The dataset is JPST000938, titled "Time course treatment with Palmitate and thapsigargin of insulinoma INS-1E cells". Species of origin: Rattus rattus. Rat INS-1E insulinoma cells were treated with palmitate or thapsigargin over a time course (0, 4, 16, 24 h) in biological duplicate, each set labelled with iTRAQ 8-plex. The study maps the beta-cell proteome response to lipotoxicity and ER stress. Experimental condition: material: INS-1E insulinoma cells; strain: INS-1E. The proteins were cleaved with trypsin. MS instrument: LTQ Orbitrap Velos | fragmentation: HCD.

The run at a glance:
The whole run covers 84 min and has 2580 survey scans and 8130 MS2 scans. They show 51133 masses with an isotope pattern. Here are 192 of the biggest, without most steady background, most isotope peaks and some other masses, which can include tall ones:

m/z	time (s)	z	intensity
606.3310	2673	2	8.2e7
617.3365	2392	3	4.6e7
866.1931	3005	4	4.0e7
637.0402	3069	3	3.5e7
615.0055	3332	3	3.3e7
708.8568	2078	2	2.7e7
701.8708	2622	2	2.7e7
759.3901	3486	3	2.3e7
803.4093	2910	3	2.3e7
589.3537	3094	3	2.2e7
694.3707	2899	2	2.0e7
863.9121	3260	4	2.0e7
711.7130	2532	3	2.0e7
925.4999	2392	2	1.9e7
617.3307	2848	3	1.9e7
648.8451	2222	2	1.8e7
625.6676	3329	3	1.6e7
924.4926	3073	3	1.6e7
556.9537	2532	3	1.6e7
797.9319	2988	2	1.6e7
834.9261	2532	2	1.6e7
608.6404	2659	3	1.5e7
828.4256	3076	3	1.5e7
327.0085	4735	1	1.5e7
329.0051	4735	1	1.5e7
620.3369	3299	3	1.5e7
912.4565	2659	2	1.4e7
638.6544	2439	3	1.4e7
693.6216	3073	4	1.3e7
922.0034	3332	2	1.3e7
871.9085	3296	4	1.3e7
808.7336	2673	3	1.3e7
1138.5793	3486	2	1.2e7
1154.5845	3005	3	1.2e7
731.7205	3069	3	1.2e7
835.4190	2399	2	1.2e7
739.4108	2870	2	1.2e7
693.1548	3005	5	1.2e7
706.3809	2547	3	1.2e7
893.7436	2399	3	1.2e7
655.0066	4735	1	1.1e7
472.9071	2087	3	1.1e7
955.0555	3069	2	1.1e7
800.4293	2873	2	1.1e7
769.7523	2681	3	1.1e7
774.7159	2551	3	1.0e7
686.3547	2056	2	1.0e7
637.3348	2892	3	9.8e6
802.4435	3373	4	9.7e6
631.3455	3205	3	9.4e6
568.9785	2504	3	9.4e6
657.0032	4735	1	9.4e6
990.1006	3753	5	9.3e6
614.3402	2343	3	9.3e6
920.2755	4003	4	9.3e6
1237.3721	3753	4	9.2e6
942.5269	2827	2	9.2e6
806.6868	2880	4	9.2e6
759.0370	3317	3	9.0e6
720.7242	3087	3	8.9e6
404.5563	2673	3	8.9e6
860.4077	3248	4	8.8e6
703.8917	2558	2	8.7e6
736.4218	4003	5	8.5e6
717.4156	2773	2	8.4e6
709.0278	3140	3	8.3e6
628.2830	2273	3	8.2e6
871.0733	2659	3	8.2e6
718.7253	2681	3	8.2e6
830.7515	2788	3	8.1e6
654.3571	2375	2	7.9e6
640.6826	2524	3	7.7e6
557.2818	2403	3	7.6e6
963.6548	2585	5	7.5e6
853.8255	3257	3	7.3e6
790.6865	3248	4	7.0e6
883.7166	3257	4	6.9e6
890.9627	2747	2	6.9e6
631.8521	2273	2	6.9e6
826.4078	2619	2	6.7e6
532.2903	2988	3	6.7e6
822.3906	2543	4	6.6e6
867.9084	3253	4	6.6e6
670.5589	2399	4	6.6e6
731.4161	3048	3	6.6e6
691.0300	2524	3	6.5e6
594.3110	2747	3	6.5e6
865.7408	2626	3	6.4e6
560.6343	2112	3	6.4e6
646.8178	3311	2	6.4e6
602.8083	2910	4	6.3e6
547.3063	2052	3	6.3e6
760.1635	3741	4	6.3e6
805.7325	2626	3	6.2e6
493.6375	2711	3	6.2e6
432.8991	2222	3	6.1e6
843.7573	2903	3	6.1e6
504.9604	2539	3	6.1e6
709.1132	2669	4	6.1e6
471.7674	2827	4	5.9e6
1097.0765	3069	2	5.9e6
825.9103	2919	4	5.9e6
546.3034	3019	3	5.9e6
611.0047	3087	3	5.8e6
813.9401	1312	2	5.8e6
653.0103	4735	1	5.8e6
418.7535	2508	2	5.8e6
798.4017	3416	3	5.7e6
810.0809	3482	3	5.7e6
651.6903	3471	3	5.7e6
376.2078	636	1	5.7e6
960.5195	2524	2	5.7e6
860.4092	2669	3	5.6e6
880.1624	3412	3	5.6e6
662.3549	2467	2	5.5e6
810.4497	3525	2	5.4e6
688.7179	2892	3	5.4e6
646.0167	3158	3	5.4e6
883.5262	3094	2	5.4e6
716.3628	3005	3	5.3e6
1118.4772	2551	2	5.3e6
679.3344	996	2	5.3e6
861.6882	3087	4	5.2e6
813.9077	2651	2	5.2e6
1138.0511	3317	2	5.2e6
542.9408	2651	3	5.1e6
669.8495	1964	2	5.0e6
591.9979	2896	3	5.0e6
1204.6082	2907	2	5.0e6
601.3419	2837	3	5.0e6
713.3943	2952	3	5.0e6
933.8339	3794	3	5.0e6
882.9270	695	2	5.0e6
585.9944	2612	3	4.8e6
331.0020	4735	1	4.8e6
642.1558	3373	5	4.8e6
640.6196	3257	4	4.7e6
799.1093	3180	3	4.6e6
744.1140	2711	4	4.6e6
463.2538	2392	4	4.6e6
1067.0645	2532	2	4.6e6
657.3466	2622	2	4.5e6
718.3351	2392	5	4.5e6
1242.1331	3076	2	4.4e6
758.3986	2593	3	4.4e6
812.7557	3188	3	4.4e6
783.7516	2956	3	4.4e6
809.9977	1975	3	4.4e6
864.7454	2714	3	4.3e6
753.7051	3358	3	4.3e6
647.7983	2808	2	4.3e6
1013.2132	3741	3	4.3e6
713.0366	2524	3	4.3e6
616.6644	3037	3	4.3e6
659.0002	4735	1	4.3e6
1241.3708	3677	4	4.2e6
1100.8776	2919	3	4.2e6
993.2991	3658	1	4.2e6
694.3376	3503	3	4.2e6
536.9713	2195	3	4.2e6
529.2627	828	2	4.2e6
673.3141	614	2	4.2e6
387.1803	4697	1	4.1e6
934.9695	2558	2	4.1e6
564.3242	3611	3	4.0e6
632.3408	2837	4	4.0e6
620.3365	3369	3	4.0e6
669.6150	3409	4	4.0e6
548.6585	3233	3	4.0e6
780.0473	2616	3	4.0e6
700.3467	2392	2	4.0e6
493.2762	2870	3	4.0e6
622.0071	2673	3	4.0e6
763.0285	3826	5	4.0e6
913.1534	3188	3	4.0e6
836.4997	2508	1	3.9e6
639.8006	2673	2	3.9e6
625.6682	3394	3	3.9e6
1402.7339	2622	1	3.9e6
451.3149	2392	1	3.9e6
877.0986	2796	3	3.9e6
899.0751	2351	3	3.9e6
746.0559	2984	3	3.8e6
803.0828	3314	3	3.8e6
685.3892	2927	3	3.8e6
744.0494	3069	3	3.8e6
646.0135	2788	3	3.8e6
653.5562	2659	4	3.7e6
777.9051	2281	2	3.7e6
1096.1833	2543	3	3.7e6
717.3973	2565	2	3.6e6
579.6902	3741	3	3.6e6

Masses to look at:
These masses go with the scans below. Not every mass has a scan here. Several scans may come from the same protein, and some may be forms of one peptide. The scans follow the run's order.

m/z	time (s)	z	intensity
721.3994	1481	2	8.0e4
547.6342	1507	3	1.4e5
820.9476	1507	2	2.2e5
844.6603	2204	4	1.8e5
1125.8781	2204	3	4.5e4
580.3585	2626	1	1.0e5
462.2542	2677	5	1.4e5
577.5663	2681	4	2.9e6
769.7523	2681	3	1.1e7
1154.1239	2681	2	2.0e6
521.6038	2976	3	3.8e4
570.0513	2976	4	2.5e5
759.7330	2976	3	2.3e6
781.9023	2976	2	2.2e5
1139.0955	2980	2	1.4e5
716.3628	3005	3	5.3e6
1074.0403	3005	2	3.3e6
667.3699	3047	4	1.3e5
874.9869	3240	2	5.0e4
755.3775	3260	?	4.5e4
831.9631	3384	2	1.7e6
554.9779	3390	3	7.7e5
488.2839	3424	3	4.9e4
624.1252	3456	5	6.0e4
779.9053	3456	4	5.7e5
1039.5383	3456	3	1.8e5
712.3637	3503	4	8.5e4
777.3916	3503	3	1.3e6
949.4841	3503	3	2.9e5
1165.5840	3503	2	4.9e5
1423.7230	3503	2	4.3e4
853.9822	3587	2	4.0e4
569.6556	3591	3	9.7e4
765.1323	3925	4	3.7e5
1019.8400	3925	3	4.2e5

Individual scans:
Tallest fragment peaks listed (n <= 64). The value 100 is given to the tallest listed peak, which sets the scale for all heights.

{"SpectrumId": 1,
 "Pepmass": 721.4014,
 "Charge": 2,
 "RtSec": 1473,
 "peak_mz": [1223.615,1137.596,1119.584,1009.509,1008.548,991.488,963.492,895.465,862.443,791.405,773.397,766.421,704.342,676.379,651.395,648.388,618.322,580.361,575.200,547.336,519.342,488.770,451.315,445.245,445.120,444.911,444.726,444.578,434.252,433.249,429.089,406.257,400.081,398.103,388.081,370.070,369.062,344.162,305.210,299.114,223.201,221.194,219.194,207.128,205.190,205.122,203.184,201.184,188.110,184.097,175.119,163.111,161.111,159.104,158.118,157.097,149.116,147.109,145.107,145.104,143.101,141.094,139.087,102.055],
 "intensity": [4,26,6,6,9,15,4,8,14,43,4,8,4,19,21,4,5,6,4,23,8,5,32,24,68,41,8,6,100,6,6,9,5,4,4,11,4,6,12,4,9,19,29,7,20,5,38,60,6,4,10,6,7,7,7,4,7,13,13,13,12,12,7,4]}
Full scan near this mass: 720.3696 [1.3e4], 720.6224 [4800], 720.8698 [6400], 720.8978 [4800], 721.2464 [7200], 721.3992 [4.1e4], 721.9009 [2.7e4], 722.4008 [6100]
Peptide matches:
#1 (itraq8)-ELEDAEK(itraq8), 0.65
#2 (itraq8)-EIEDAEK(itraq8), 0.30
The I/L forms fit the peaks equally well.
From: 26S proteasome non-ATPase regulatory subunit 6 (Psmd6, Q6PCT9, Rattus norvegicus)
Assigned peaks for the first candidate: y1 at 451.315, y2 at 580.361, y3 at 651.395, y4 at 766.421, y5 at 895.465, y6 at 1008.548, b1 at 434.252, b2 at 547.336, b3 at 676.379, b4 at 791.405, b5 at 862.443, b6 at 991.488, b4-H2O at 773.397, a1 at 406.257, a2 at 519.342, a3 at 648.388, a6 at 963.492, imm(E) at 102.055, whole tag at 305.210

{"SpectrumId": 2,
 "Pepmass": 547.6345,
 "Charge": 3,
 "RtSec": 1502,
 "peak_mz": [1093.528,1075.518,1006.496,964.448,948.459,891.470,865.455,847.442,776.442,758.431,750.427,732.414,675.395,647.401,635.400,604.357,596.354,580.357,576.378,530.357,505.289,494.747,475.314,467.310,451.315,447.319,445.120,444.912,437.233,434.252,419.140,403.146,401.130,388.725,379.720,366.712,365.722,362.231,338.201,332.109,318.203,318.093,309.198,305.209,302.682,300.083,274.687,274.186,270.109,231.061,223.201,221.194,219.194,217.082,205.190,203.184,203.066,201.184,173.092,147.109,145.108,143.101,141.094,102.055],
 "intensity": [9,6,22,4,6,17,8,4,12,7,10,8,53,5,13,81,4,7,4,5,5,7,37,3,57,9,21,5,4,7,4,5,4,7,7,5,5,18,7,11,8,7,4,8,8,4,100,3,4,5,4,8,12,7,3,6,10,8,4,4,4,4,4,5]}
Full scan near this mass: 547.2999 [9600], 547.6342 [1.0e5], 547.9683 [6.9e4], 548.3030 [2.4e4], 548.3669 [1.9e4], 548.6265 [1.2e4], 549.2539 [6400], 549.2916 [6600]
Peptide matches:
#1 (itraq8)-GLEATDDSPK(itraq8), 0.99
From: Alanine--tRNA ligase, cytoplasmic (Aars1, P50475, Rattus norvegicus)
Assigned peaks: y1 at 451.315, y2²⁺ at 274.687, y3 at 635.400, y3²⁺ at 318.203, y4 at 750.427, y5 at 865.455, b1 at 362.231, b2 at 475.314, b3 at 604.357, b4 at 675.395, b5 at 776.442, b6 at 891.470, b7 at 1006.496, b8 at 1093.528, y2-H2O at 530.357, y3-H2O²⁺ at 309.198, y4-H2O at 732.414, y4-H2O²⁺ at 366.712, y5-H2O at 847.442, b5-H2O at 758.431, b8-H2O at 1075.518, a2 at 447.319, a4 at 647.401, int AT at 173.092, int DS at 203.066, int TD at 217.082, int DD at 231.061, int DDS-H2O at 300.083, int DDS at 318.093, int TDD at 332.109, int ATDD at 403.146, int TDDS at 419.140, imm(E) at 102.055, whole tag at 305.209

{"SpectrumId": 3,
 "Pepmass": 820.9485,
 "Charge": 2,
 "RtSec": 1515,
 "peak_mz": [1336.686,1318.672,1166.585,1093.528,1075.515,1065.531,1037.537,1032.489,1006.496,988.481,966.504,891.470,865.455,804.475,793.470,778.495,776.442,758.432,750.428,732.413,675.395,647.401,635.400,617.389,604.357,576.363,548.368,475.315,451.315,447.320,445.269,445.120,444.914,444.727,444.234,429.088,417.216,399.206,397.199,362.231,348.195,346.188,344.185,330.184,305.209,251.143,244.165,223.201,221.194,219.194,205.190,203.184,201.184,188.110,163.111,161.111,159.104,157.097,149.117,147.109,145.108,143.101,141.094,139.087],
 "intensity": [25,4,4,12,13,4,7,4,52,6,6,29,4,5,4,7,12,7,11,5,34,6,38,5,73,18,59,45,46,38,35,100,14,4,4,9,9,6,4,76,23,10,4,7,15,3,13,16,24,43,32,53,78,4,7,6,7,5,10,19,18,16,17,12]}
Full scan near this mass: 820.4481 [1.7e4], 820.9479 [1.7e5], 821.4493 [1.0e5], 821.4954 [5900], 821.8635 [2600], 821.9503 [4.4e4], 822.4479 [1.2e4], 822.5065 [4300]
Same neutral mass as scan 2, in a different charge state and at about the same time. Recurring here: that scan's b5, b6, b7, b8, y1, y3, y4 and y5.
Peptide matches:
#1 (itraq8)-GLEATDDSPK(itraq8), 0.99
From: Alanine--tRNA ligase, cytoplasmic (Aars1, P50475, Rattus norvegicus)
Assigned peaks: y1 at 451.315, y2 at 548.368, y3 at 635.400, y4 at 750.428, y5 at 865.455, y6 at 966.504, y7 at 1037.537, y8 at 1166.585, b1 at 362.231, b2 at 475.315, b3 at 604.357, b4 at 675.395, b5 at 776.442, b6 at 891.470, b7 at 1006.496, b8 at 1093.528, y3-H2O at 617.389, y4-H2O at 732.413, b5-H2O at 758.432, b7-H2O at 988.481, b8-H2O at 1075.515, a2 at 447.320, a3 at 576.363, a4 at 647.401, a8 at 1065.531, whole tag at 305.209

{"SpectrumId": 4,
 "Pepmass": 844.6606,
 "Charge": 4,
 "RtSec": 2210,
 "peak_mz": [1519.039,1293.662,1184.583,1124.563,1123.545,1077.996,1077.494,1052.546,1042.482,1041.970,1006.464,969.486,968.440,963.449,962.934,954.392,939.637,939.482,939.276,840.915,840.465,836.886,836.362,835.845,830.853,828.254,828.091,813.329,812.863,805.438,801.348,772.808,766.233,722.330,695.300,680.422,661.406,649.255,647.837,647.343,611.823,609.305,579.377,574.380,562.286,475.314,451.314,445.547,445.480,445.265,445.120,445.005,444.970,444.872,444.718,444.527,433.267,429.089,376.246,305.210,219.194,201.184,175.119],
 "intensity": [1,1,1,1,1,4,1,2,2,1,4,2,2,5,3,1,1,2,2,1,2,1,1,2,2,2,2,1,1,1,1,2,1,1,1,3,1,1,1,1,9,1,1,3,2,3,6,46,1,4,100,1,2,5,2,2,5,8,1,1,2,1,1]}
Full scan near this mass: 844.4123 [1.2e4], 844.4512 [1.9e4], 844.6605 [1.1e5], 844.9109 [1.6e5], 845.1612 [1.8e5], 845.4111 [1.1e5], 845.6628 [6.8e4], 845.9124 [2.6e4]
Peptide matches:
#1 (itraq8)-AVVSGSM(ox)GNVAASPEQEAADSQEC(cam)TQK(itraq8), 0.90
From: Golgin subfamily A member 4 (Golga4, Q5U4E6, Rattus norvegicus)
Assigned peaks: y1 at 451.314, y2 at 579.377, y3 at 680.422, y4 at 840.465, y5 at 969.486, y7 at 1184.583, y14²⁺ at 962.934, y15²⁺ at 1006.464, y16²⁺ at 1041.970, y17²⁺ at 1077.494, b1 at 376.246, b2 at 475.314, b3 at 574.380, b4 at 661.406, b9 at 1123.545, b11 at 1293.662, whole tag at 305.210, y14²⁺ 13C at 963.449, y16²⁺ 13C at 1042.482, b9 13C at 1124.563

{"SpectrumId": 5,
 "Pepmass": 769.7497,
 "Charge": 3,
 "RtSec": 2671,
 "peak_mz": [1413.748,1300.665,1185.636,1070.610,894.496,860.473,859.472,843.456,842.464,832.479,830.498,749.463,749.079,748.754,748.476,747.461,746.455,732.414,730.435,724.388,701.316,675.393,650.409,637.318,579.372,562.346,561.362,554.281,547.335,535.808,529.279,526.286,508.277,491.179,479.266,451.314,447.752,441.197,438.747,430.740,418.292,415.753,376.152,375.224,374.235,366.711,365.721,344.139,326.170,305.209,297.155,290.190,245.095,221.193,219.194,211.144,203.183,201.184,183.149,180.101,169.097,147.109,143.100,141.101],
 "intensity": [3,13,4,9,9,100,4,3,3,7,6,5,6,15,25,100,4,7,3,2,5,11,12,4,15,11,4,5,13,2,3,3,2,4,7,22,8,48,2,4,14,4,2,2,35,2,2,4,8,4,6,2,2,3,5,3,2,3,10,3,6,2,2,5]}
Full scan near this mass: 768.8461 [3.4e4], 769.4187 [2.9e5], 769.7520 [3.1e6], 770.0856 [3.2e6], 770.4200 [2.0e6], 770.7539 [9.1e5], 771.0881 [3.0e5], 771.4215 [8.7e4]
Peptide matches:
#1 (itraq8)-LEQGQPIDDLM(ox)PAQK(itraq8), 0.99
From: Creatine kinase B-type (Ckb, P07335, Rattus norvegicus)
Assigned peaks: y1 at 451.314, y2 at 579.372, y2²⁺ at 290.190, y3 at 650.409, y4 at 747.461, y4²⁺ at 374.235, y5 at 894.496, y5²⁺ at 447.752, y10²⁺ at 724.388, b1 at 418.292, b2 at 547.335, b3 at 675.393, b4 at 732.414, b5 at 860.473, b7 at 1070.610, b8 at 1185.636, b9 at 1300.665, b10 at 1413.748, y2-H2O at 561.362, y2-NH3 at 562.346, y4-NH3 at 730.435, y4-NH3²⁺ at 365.721, y5-CH4SO at 830.498, y5-CH4SO²⁺ at 415.753, b5-H2O at 842.464, a5 at 832.479, int PA-CO at 141.101, int PA at 169.097, int PI-CO at 183.149, int PI at 211.144, int M(ox)P at 245.095, int PAQ at 297.155, int PID at 326.170, int IDD at 344.139, int DLM(ox) at 376.152, int PIDD at 441.197, int DDLM(ox) at 491.179, int PIDDL at 554.281, int PIDDLM(ox) at 701.316, whole tag at 305.209, y4 13C at 748.476, b5-H2O 13C at 843.456

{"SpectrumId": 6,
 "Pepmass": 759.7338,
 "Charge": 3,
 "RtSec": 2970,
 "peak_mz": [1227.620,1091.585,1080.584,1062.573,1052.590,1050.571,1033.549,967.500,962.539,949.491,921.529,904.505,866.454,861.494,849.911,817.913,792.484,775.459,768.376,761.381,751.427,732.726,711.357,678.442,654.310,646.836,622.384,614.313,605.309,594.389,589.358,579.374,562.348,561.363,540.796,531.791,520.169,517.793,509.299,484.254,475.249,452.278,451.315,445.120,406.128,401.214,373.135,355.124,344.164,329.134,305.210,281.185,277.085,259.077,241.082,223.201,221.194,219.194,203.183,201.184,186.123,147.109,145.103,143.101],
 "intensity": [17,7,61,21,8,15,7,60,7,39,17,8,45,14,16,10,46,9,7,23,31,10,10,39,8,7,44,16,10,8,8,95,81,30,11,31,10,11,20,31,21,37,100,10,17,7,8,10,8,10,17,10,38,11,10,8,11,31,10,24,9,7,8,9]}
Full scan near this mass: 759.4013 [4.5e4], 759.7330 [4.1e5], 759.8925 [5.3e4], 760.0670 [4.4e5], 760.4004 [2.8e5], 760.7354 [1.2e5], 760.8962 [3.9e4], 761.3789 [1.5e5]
Peptide matches:
#1 (itraq8)-FGIEDTLM(ox)EENVQK(itraq8), 0.99
From: Secretagogin (Scgn, Q6R556, Rattus norvegicus)
Assigned peaks: y1 at 451.315, y2 at 579.374, y3 at 678.442, y4 at 792.484, y5 at 921.529, y6 at 1050.571, b1 at 452.278, b2 at 509.299, b3 at 622.384, b4 at 751.427, b5 at 866.454, b6 at 967.500, b7 at 1080.584, b8 at 1227.620, y2-H2O at 561.363, y2-NH3 at 562.348, y4-NH3 at 775.459, y5-NH3 at 904.505, y6-NH3 at 1033.549, y8-H2O²⁺ at 646.836, b6-H2O at 949.491, b7-H2O at 1062.573, a3 at 594.389, a7 at 1052.590, int M(ox)E-H2O at 259.077, int M(ox)E at 277.085, int EEN-H2O at 355.124, int EEN at 373.135, int M(ox)EE at 406.128, int M(ox)EEN at 520.169, whole tag at 305.210

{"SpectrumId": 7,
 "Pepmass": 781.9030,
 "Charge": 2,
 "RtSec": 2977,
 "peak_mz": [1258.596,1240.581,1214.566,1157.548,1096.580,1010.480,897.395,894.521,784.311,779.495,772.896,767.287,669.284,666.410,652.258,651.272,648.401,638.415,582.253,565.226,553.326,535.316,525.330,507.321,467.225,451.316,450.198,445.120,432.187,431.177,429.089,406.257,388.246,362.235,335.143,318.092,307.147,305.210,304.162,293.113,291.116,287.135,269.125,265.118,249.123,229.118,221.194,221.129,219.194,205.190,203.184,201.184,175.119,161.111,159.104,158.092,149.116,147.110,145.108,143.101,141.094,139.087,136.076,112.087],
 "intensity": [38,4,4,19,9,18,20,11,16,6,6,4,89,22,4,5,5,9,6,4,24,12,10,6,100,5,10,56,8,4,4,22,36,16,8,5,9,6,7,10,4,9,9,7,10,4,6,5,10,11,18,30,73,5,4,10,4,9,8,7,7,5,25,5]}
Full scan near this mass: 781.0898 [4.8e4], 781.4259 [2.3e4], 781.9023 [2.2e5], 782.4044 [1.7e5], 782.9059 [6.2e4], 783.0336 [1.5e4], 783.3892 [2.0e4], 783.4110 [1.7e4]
Peptide matches:
#1 (itraq8)-TFLLDSDYER, 0.99
From: SET binding factor 2 (Sbf2, A0A8I6A009, Rattus norvegicus)
Assigned peaks: y1 at 175.119, y2 at 304.162, y3 at 467.225, y4 at 582.253, y5 at 669.284, y5²⁺ at 335.143, y6 at 784.311, y7 at 897.395, y8 at 1010.480, y9 at 1157.548, b1 at 406.257, b2 at 553.326, b3 at 666.410, b4 at 779.495, b5 at 894.521, b7 at 1096.580, y1-NH3 at 158.092, y2-NH3 at 287.135, y3-NH3 at 450.198, y4-NH3 at 565.226, y5-H2O at 651.272, y5-NH3 at 652.258, y6-NH3 at 767.287, b2-H2O at 535.316, b3-H2O at 648.401, a2 at 525.330, a3 at 638.415, parent-H2O²⁺ at 772.896, int LD at 229.118, int YE-CO at 265.118, int YE at 293.113, int DSD at 318.092, int LDSD at 431.177, imm(R-NH3) at 112.087, imm(Y) at 136.076, whole tag at 305.210

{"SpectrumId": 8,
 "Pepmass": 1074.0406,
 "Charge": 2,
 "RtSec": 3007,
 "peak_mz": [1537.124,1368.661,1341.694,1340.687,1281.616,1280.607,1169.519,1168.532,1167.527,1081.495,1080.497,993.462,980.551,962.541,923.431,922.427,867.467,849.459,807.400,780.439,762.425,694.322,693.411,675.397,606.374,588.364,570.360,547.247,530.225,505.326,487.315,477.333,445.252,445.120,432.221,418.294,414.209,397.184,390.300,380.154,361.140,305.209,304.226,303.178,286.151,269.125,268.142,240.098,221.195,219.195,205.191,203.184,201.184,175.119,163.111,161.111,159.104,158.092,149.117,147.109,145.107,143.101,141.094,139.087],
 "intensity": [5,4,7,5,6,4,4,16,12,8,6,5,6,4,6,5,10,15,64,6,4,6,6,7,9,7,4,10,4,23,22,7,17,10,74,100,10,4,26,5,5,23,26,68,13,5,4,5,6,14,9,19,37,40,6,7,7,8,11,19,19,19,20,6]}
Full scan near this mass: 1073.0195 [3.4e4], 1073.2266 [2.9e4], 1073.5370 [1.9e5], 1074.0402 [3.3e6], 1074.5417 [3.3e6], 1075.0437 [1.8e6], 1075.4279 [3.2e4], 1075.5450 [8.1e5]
Peptide matches:
#1 (itraq8)-LSTSSSISSADLFDEQR, 0.99
From: ADP-ribosylation factor GTPase-activating protein 3 (Arfgap3, Q4KLN7, Rattus norvegicus)
Assigned peaks: y1 at 175.119, y2 at 303.178, y3 at 432.221, y4 at 547.247, y5 at 694.322, y6 at 807.400, y7 at 922.427, y8 at 993.462, y9 at 1080.497, y10 at 1167.527, y11 at 1280.607, b1 at 418.294, b2 at 505.326, b3 at 606.374, b4 at 693.411, b5 at 780.439, b6 at 867.467, b7 at 980.551, b11 at 1340.687, y1-NH3 at 158.092, y2-NH3 at 286.151, y3-H2O at 414.209, y4-NH3 at 530.225, b2-H2O at 487.315, b3-H2O at 588.364, b4-H2O at 675.397, b5-H2O at 762.425, b6-H2O at 849.459, b7-H2O at 962.541, a1 at 390.300, a2 at 477.333, int SSAD at 361.140, whole tag at 305.209, y10 13C at 1168.532, y10 13C2 at 1169.519, y11 13C at 1281.616, b11 13C at 1341.694

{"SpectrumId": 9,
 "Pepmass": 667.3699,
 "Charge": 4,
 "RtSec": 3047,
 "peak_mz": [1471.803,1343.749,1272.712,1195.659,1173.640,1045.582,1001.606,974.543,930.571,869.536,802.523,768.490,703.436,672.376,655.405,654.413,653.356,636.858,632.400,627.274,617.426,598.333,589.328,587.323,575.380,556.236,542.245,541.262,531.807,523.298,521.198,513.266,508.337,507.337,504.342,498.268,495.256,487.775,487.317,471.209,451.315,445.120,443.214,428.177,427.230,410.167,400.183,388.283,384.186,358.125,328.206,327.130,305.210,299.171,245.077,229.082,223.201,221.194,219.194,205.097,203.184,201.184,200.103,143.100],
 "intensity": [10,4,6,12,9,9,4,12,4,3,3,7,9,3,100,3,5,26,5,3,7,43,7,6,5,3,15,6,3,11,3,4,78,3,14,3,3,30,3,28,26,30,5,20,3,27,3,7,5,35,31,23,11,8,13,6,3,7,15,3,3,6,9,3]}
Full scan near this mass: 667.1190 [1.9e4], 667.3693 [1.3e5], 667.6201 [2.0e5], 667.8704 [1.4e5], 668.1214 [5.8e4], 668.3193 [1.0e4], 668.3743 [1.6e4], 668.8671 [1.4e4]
Peptide matches:
#1 (ac)-ADEIAK(itraq8)AQVAQPGGDTIFGK(itraq8), 0.99
From: Adenosine 5'-monophosphoramidase HINT1 (Hint1, P62959, Rattus norvegicus)
Assigned peaks: y1 at 451.315, y2 at 508.337, y3 at 655.405, y3²⁺ at 328.206, y4 at 768.490, y5 at 869.536, y9 at 1195.659, y9²⁺ at 598.333, b2 at 229.082, b3 at 358.125, b4 at 471.209, b5 at 542.245, b6 at 974.543, b6²⁺ at 487.775, b7 at 1045.582, b7²⁺ at 523.298, b8 at 1173.640, b8²⁺ at 587.323, b9 at 1272.712, b9²⁺ at 636.858, b10 at 1343.749, b10²⁺ at 672.376, b11 at 1471.803, y9-H2O²⁺ at 589.328, y10-H2O²⁺ at 653.356, a4 at 443.214, int AQ at 200.103, int FG at 205.097, int DE at 245.077, int AQV at 299.171, int PGGD at 327.130, int QVAQ at 427.230, int PGGDT at 428.177, int AK(itraq8) at 504.342, int PGGDTI at 541.262, int AK(itraq8)A at 575.380, int IAK(itraq8) at 617.426, int K(itraq8)AQ at 632.400, int AK(itraq8)AQ at 703.436, whole tag at 305.210

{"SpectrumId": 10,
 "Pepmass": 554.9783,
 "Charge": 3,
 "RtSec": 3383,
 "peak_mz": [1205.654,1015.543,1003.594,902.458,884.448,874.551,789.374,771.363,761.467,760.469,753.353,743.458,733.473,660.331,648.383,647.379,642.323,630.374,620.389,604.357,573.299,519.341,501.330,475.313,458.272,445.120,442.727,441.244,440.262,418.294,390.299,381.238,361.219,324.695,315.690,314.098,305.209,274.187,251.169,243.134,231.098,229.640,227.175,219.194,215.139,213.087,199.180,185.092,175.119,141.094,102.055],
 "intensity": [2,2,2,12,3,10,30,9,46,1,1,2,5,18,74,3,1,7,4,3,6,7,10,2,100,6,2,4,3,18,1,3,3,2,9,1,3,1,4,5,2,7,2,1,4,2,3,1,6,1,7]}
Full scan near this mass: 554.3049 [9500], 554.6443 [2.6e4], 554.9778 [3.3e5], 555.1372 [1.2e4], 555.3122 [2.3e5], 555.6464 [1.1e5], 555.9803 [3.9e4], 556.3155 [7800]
Peptide matches:
#1 (itraq8)-LTELLESDPSVR, 0.99
From: Proton-coupled zinc antiporter SLC30A9, mitochondrial (Slc30a9, A0A8I5ZUD8, Rattus norvegicus)
Assigned peaks: y1 at 175.119, y2 at 274.187, y3 at 361.219, y4 at 458.272, y4²⁺ at 229.640, y5 at 573.299, y6 at 660.331, y7 at 789.374, y8 at 902.458, y9 at 1015.543, b1 at 418.294, b2 at 519.341, b3 at 648.383, b4 at 761.467, b5 at 874.551, b6 at 1003.594, b8 at 1205.654, y4-H2O at 440.262, y4-NH3 at 441.244, y6-H2O at 642.323, y7-H2O at 771.363, y8-H2O at 884.448, y8-H2O²⁺ at 442.727, b2-H2O at 501.330, b3-H2O at 630.374, b4-H2O at 743.458, a1 at 390.299, a3 at 620.389, a4 at 733.473, int PS at 185.092, int LL-CO at 199.180, int DP at 213.087, int EL-CO at 215.139, int LL at 227.175, int TE at 231.098, int EL at 243.134, imm(E) at 102.055, whole tag at 305.209

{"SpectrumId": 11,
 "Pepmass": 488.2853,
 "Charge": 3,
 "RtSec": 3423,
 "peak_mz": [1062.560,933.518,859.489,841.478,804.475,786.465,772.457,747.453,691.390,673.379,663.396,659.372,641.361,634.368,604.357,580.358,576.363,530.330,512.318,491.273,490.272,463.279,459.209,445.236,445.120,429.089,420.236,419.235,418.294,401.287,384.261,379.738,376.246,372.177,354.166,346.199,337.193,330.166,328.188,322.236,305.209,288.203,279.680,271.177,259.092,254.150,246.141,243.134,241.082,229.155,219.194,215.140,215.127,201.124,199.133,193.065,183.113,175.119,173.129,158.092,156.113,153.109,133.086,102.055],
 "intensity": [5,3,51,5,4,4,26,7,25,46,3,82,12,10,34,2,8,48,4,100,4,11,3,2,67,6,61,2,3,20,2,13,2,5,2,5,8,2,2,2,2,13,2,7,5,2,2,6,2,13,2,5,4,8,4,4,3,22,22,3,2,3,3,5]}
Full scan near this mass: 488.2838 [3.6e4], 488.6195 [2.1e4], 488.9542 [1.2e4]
Peptide matches:
#1 (itraq8)-DALSLEEILR, 0.99
From: Spire-type actin nucleation factor 1 (Spire1, A0A0G2JZR0, Rattus norvegicus)
Assigned peaks: y1 at 175.119, y2 at 288.203, y3 at 401.287, y4 at 530.330, y5 at 659.372, y6 at 772.457, y7 at 859.489, b1 at 420.236, b2 at 491.273, b3 at 604.357, b4 at 691.390, b5 at 804.475, b6 at 933.518, b7 at 1062.560, y1-NH3 at 158.092, y2-NH3 at 271.177, y3-NH3 at 384.261, y4-H2O at 512.318, y5-H2O at 641.361, y7-H2O at 841.478, b4-H2O at 673.379, b5-H2O at 786.465, a2 at 463.279, a3 at 576.363, a4 at 663.396, int LS-CO at 173.129, int LS-H2O at 183.113, int LS at 201.124, int LE-CO at 215.140, int EE-H2O at 241.082, int LE at 243.134, int EE at 259.092, int SLE at 330.166, int LEE-H2O at 354.166, int LEE at 372.177, int SLEE at 459.209, imm(E) at 102.055, whole tag at 305.209

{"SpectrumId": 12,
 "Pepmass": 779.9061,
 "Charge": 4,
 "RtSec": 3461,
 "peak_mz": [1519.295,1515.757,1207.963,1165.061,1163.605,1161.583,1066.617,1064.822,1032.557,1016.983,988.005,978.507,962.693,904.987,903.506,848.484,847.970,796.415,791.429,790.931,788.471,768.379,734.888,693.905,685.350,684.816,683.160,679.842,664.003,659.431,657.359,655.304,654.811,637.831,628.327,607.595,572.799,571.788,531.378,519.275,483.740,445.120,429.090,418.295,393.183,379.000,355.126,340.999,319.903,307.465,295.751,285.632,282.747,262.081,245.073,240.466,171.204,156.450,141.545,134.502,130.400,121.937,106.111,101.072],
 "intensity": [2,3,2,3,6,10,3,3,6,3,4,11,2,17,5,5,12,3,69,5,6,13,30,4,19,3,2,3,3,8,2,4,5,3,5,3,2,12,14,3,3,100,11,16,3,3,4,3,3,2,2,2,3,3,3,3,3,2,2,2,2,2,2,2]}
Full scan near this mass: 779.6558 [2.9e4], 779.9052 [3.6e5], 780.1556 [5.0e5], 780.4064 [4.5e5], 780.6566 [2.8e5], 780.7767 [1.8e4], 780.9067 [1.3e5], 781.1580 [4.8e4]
Peptide matches:
#1 (itraq8)-LLQEDEEM(ox)NILVNLSK(itraq8)DDW(diox)R, 0.85
From: Dual specificity calcium/calmodulin-dependent 3',5'-cyclic nucleotide phosphodiesterase 1C (Pde1c, Q63421, Rattus norvegicus)
Assigned peaks: y2 at 393.183, y6²⁺ at 571.788, y7²⁺ at 628.327, y8²⁺ at 685.350, y9²⁺ at 734.888, y10²⁺ at 791.429, y11²⁺ at 847.970, y12²⁺ at 904.987, y13²⁺ at 978.507, y16²⁺ at 1165.061, b1 at 418.295, b2 at 531.378, b3 at 659.431, b4 at 788.471, b5 at 903.506, b6 at 1032.557, b7 at 1161.583, y5-H2O²⁺ at 519.275, int ED at 245.073, int M(ox)N at 262.081, imm(Q) at 101.072, y11²⁺ 13C at 848.484

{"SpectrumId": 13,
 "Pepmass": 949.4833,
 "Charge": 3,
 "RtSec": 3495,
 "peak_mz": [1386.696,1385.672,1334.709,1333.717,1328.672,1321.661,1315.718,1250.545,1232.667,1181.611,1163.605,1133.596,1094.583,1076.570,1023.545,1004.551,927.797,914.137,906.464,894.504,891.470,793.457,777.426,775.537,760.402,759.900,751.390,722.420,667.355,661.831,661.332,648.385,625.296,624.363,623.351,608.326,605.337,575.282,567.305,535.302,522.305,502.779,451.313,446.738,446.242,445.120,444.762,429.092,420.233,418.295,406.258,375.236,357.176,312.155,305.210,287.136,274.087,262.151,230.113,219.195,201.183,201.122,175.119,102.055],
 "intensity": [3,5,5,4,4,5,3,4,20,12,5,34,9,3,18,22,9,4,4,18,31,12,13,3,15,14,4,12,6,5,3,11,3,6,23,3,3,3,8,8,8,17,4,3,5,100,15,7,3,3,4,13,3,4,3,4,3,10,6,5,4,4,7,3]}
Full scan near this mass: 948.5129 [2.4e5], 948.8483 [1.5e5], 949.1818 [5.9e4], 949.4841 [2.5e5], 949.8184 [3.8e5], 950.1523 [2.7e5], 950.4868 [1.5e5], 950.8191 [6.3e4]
Peptide matches:
#1 (itraq8)-TELENIEVTQGM(ox)SAETAVTFLSR, 0.99
From: Neurobeachin (Nbea, A0A8I6AP41, Rattus norvegicus)
Assigned peaks: y1 at 175.119, y2 at 262.151, y3 at 375.236, y4 at 522.305, y5 at 623.351, y6 at 722.420, y7 at 793.457, y8 at 894.504, y9 at 1023.545, y10 at 1094.583, y11 at 1181.611, y13 at 1385.672, b1 at 406.258, b2 at 535.302, b3 at 648.385, b4 at 777.426, b5 at 891.470, b6 at 1004.551, b7 at 1133.596, b8 at 1232.667, b9 at 1333.717, y5-H2O at 605.337, y10-H2O at 1076.570, y11-H2O at 1163.605, y13-CH4SO at 1321.661, b9-H2O at 1315.718, int VT at 201.122, int TQ at 230.113, int TQG at 287.136, int LEN at 357.176, imm(E) at 102.055, whole tag at 305.210, y5 13C at 624.363, b9 13C at 1334.709, y13 13C at 1386.696

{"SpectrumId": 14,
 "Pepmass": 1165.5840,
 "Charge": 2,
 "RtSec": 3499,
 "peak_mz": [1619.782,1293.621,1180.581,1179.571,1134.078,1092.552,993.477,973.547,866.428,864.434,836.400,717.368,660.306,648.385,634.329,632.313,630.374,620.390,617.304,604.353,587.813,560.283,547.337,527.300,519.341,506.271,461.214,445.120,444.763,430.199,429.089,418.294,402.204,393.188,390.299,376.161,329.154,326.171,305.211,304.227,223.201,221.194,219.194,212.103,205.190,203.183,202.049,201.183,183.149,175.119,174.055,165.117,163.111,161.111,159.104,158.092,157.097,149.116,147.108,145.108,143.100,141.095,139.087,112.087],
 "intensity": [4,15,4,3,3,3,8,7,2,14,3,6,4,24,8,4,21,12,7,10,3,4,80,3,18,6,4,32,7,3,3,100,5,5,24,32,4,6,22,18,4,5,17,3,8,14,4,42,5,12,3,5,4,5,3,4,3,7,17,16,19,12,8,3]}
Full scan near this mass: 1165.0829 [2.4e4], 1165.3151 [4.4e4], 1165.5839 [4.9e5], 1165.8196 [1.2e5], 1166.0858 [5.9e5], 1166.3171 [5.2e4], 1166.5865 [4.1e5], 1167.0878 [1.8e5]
Peptide matches:
#1 (itraq8)-LETPLDNSVEFM(ox)QIW(diox)R, 0.90
From: Secretagogin (Scgn, Q6R556, Rattus norvegicus)
Assigned peaks: y1 at 175.119, y2 at 393.188, y3 at 506.271, y4 at 634.329, b1 at 418.294, b2 at 547.337, b3 at 648.385, b6 at 973.547, y1-NH3 at 158.092, y2-NH3 at 376.161, y4-NH3 at 617.304, y5-CH4SO at 717.368, y6-CH4SO at 864.434, y7-CH4SO at 993.477, y8-CH4SO at 1092.552, y9-CH4SO at 1179.571, y10-CH4SO at 1293.621, b3-H2O at 630.374, a1 at 390.299, a2 at 519.341, a3 at 620.390, int PLD at 326.171, int LDNS at 430.199, imm(R-NH3) at 112.087, whole tag at 305.211, y9-CH4SO 13C at 1180.581

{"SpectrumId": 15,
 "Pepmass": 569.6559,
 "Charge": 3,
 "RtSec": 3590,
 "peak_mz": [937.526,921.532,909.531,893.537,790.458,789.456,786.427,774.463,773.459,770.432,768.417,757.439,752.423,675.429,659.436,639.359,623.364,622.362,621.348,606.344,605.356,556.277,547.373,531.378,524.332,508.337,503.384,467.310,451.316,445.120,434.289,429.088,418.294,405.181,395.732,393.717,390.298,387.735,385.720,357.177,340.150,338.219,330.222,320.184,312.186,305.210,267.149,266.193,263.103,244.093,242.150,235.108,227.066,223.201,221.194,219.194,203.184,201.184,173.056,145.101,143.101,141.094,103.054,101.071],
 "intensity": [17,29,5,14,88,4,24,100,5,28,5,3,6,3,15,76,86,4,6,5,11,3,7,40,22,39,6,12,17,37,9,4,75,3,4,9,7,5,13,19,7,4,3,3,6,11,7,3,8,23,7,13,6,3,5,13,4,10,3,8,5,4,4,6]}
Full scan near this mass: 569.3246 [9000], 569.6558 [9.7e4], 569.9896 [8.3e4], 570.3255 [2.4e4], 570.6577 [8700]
Peptide matches:
#1 (itraq8)-LLQDM(ox)DINRLR, 0.98
From: a variant or close relative of Neurobeachin (Nbea, A0A8I6AP41, Rattus norvegicus)
Assigned peaks: b1 at 418.294, b2 at 531.378, b3 at 659.436, b4 at 774.463, b4-NH3 at 757.439, a1 at 390.298, a2 at 503.384, int LQD at 357.177, imm(Q) at 101.071, whole tag at 305.210

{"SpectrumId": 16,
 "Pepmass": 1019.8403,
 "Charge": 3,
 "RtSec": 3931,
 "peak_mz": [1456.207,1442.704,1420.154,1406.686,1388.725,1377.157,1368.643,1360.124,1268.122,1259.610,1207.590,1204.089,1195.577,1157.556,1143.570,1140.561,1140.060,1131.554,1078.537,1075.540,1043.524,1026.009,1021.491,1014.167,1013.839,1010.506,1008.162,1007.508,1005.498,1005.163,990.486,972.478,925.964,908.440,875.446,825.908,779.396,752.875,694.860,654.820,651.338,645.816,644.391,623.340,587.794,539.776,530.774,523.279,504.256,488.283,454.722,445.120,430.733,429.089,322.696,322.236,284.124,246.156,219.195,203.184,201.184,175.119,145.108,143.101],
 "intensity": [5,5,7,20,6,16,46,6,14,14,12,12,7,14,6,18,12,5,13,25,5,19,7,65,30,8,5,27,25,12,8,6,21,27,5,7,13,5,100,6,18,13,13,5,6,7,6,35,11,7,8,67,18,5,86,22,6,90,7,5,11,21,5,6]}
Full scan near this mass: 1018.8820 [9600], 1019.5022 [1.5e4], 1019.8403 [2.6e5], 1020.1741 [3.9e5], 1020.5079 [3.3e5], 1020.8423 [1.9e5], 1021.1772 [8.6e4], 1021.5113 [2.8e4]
Peptide matches:
#1 (itraq8)-W(diox)QQEVAETVFDTINAETDRLEAR, 0.90
From: Beta-adrenergic receptor kinase 1 (Grk2, P26817, Rattus norvegicus)
Assigned peaks: y1 at 175.119, y2 at 246.156, y4 at 488.283, y5 at 644.391, y5²⁺ at 322.696, y7²⁺ at 430.733, y9²⁺ at 530.774, y10²⁺ at 587.794, y12 at 1388.725, y12²⁺ at 694.860, y14²⁺ at 825.908, y15²⁺ at 875.446, y16²⁺ at 925.964, y17²⁺ at 990.486, y18²⁺ at 1026.009, y19²⁺ at 1075.540, y20²⁺ at 1140.060, y21²⁺ at 1204.089, y22²⁺ at 1268.122, b1 at 523.279, b2 at 651.338, b3 at 779.396, b4 at 908.440, b5 at 1007.508, b6 at 1078.537, b7 at 1207.590, b21²⁺ at 1406.686, y8-NH3 at 972.478, y9-NH3 at 1043.524, y10-NH3 at 1157.556, y20-NH3²⁺ at 1131.554, y21-NH3²⁺ at 1195.577, y22-NH3²⁺ at 1259.610, a2 at 623.340, parent-H2O³⁺ at 1013.839, parent-NH3³⁺ at 1014.167, y20²⁺ 13C at 1140.561

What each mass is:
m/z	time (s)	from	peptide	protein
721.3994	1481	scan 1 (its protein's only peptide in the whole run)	(itraq8)-ELEDAEK(itraq8) (I or L uncertain)	Psmd6 (rests on one peptide)
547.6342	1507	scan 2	(itraq8)-GLEATDDSPK(itraq8)	Aars1
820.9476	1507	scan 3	(itraq8)-GLEATDDSPK(itraq8)	Aars1
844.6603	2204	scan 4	(itraq8)-AVVSGSM(ox)GNVAASPEQEAADSQEC(cam)TQK(itraq8)	Golga4
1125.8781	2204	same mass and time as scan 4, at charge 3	(itraq8)-AVVSGSM(ox)GNVAASPEQEAADSQEC(cam)TQK(itraq8)	Golga4
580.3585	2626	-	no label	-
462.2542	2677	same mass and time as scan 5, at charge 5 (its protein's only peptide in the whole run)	(itraq8)-LEQGQPIDDLM(ox)PAQK(itraq8)	Ckb (rests on one peptide)
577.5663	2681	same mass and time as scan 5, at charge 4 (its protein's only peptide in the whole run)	(itraq8)-LEQGQPIDDLM(ox)PAQK(itraq8)	Ckb (rests on one peptide)
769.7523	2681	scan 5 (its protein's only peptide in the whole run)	(itraq8)-LEQGQPIDDLM(ox)PAQK(itraq8)	Ckb (rests on one peptide)
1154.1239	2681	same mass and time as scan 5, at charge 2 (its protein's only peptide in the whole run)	(itraq8)-LEQGQPIDDLM(ox)PAQK(itraq8)	Ckb (rests on one peptide)
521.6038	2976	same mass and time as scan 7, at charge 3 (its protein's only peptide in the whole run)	(itraq8)-TFLLDSDYER	Sbf2 (rests on one peptide)
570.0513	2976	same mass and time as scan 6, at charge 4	(itraq8)-FGIEDTLM(ox)EENVQK(itraq8)	Scgn
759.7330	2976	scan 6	(itraq8)-FGIEDTLM(ox)EENVQK(itraq8)	Scgn
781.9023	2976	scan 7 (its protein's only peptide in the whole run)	(itraq8)-TFLLDSDYER	Sbf2 (rests on one peptide)
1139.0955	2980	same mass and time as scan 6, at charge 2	(itraq8)-FGIEDTLM(ox)EENVQK(itraq8)	Scgn
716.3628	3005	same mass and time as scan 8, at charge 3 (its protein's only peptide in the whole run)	(itraq8)-LSTSSSISSADLFDEQR	Arfgap3 (rests on one peptide)
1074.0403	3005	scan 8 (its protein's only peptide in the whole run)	(itraq8)-LSTSSSISSADLFDEQR	Arfgap3 (rests on one peptide)
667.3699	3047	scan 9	(ac)-ADEIAK(itraq8)AQVAQPGGDTIFGK(itraq8)	Hint1
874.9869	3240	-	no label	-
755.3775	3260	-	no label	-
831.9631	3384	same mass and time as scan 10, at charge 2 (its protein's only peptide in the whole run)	(itraq8)-LTELLESDPSVR	Slc30a9 (rests on one peptide)
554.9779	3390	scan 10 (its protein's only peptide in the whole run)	(itraq8)-LTELLESDPSVR	Slc30a9 (rests on one peptide)
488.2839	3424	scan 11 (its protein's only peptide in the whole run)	(itraq8)-DALSLEEILR	Spire1 (rests on one peptide)
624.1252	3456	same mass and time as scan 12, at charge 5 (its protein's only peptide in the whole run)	(itraq8)-LLQEDEEM(ox)NILVNLSK(itraq8)DDW(diox)R	Pde1c (rests on one peptide)
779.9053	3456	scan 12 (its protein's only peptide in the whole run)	(itraq8)-LLQEDEEM(ox)NILVNLSK(itraq8)DDW(diox)R	Pde1c (rests on one peptide)
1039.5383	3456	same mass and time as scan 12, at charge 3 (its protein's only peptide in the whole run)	(itraq8)-LLQEDEEM(ox)NILVNLSK(itraq8)DDW(diox)R	Pde1c (rests on one peptide)
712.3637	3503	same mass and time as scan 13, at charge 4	(itraq8)-TELENIEVTQGM(ox)SAETAVTFLSR	Nbea
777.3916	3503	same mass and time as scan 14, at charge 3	(itraq8)-LETPLDNSVEFM(ox)QIW(diox)R	Scgn
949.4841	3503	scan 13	(itraq8)-TELENIEVTQGM(ox)SAETAVTFLSR	Nbea
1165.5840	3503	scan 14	(itraq8)-LETPLDNSVEFM(ox)QIW(diox)R	Scgn
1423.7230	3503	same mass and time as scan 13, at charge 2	(itraq8)-TELENIEVTQGM(ox)SAETAVTFLSR	Nbea
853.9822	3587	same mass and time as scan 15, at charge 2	(itraq8)-LLQDM(ox)DINRLR	a variant or close relative of Nbea
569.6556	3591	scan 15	(itraq8)-LLQDM(ox)DINRLR	a variant or close relative of Nbea
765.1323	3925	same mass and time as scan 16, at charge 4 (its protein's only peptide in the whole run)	(itraq8)-W(diox)QQEVAETVFDTINAETDRLEAR	Grk2 (rests on one peptide)
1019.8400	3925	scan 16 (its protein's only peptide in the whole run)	(itraq8)-W(diox)QQEVAETVFDTINAETDRLEAR	Grk2 (rests on one peptide)

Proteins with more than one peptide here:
- Scans 6 and 14: 2 peptides of Secretagogin (Scgn, Q6R556, Rattus norvegicus). These scans cover residues 48-61 and 100-115 of its 276 residues.
- Scans 13 and 15: 2 peptides of Neurobeachin (Nbea, A0A8I6AP41, Rattus norvegicus) or of its close relatives.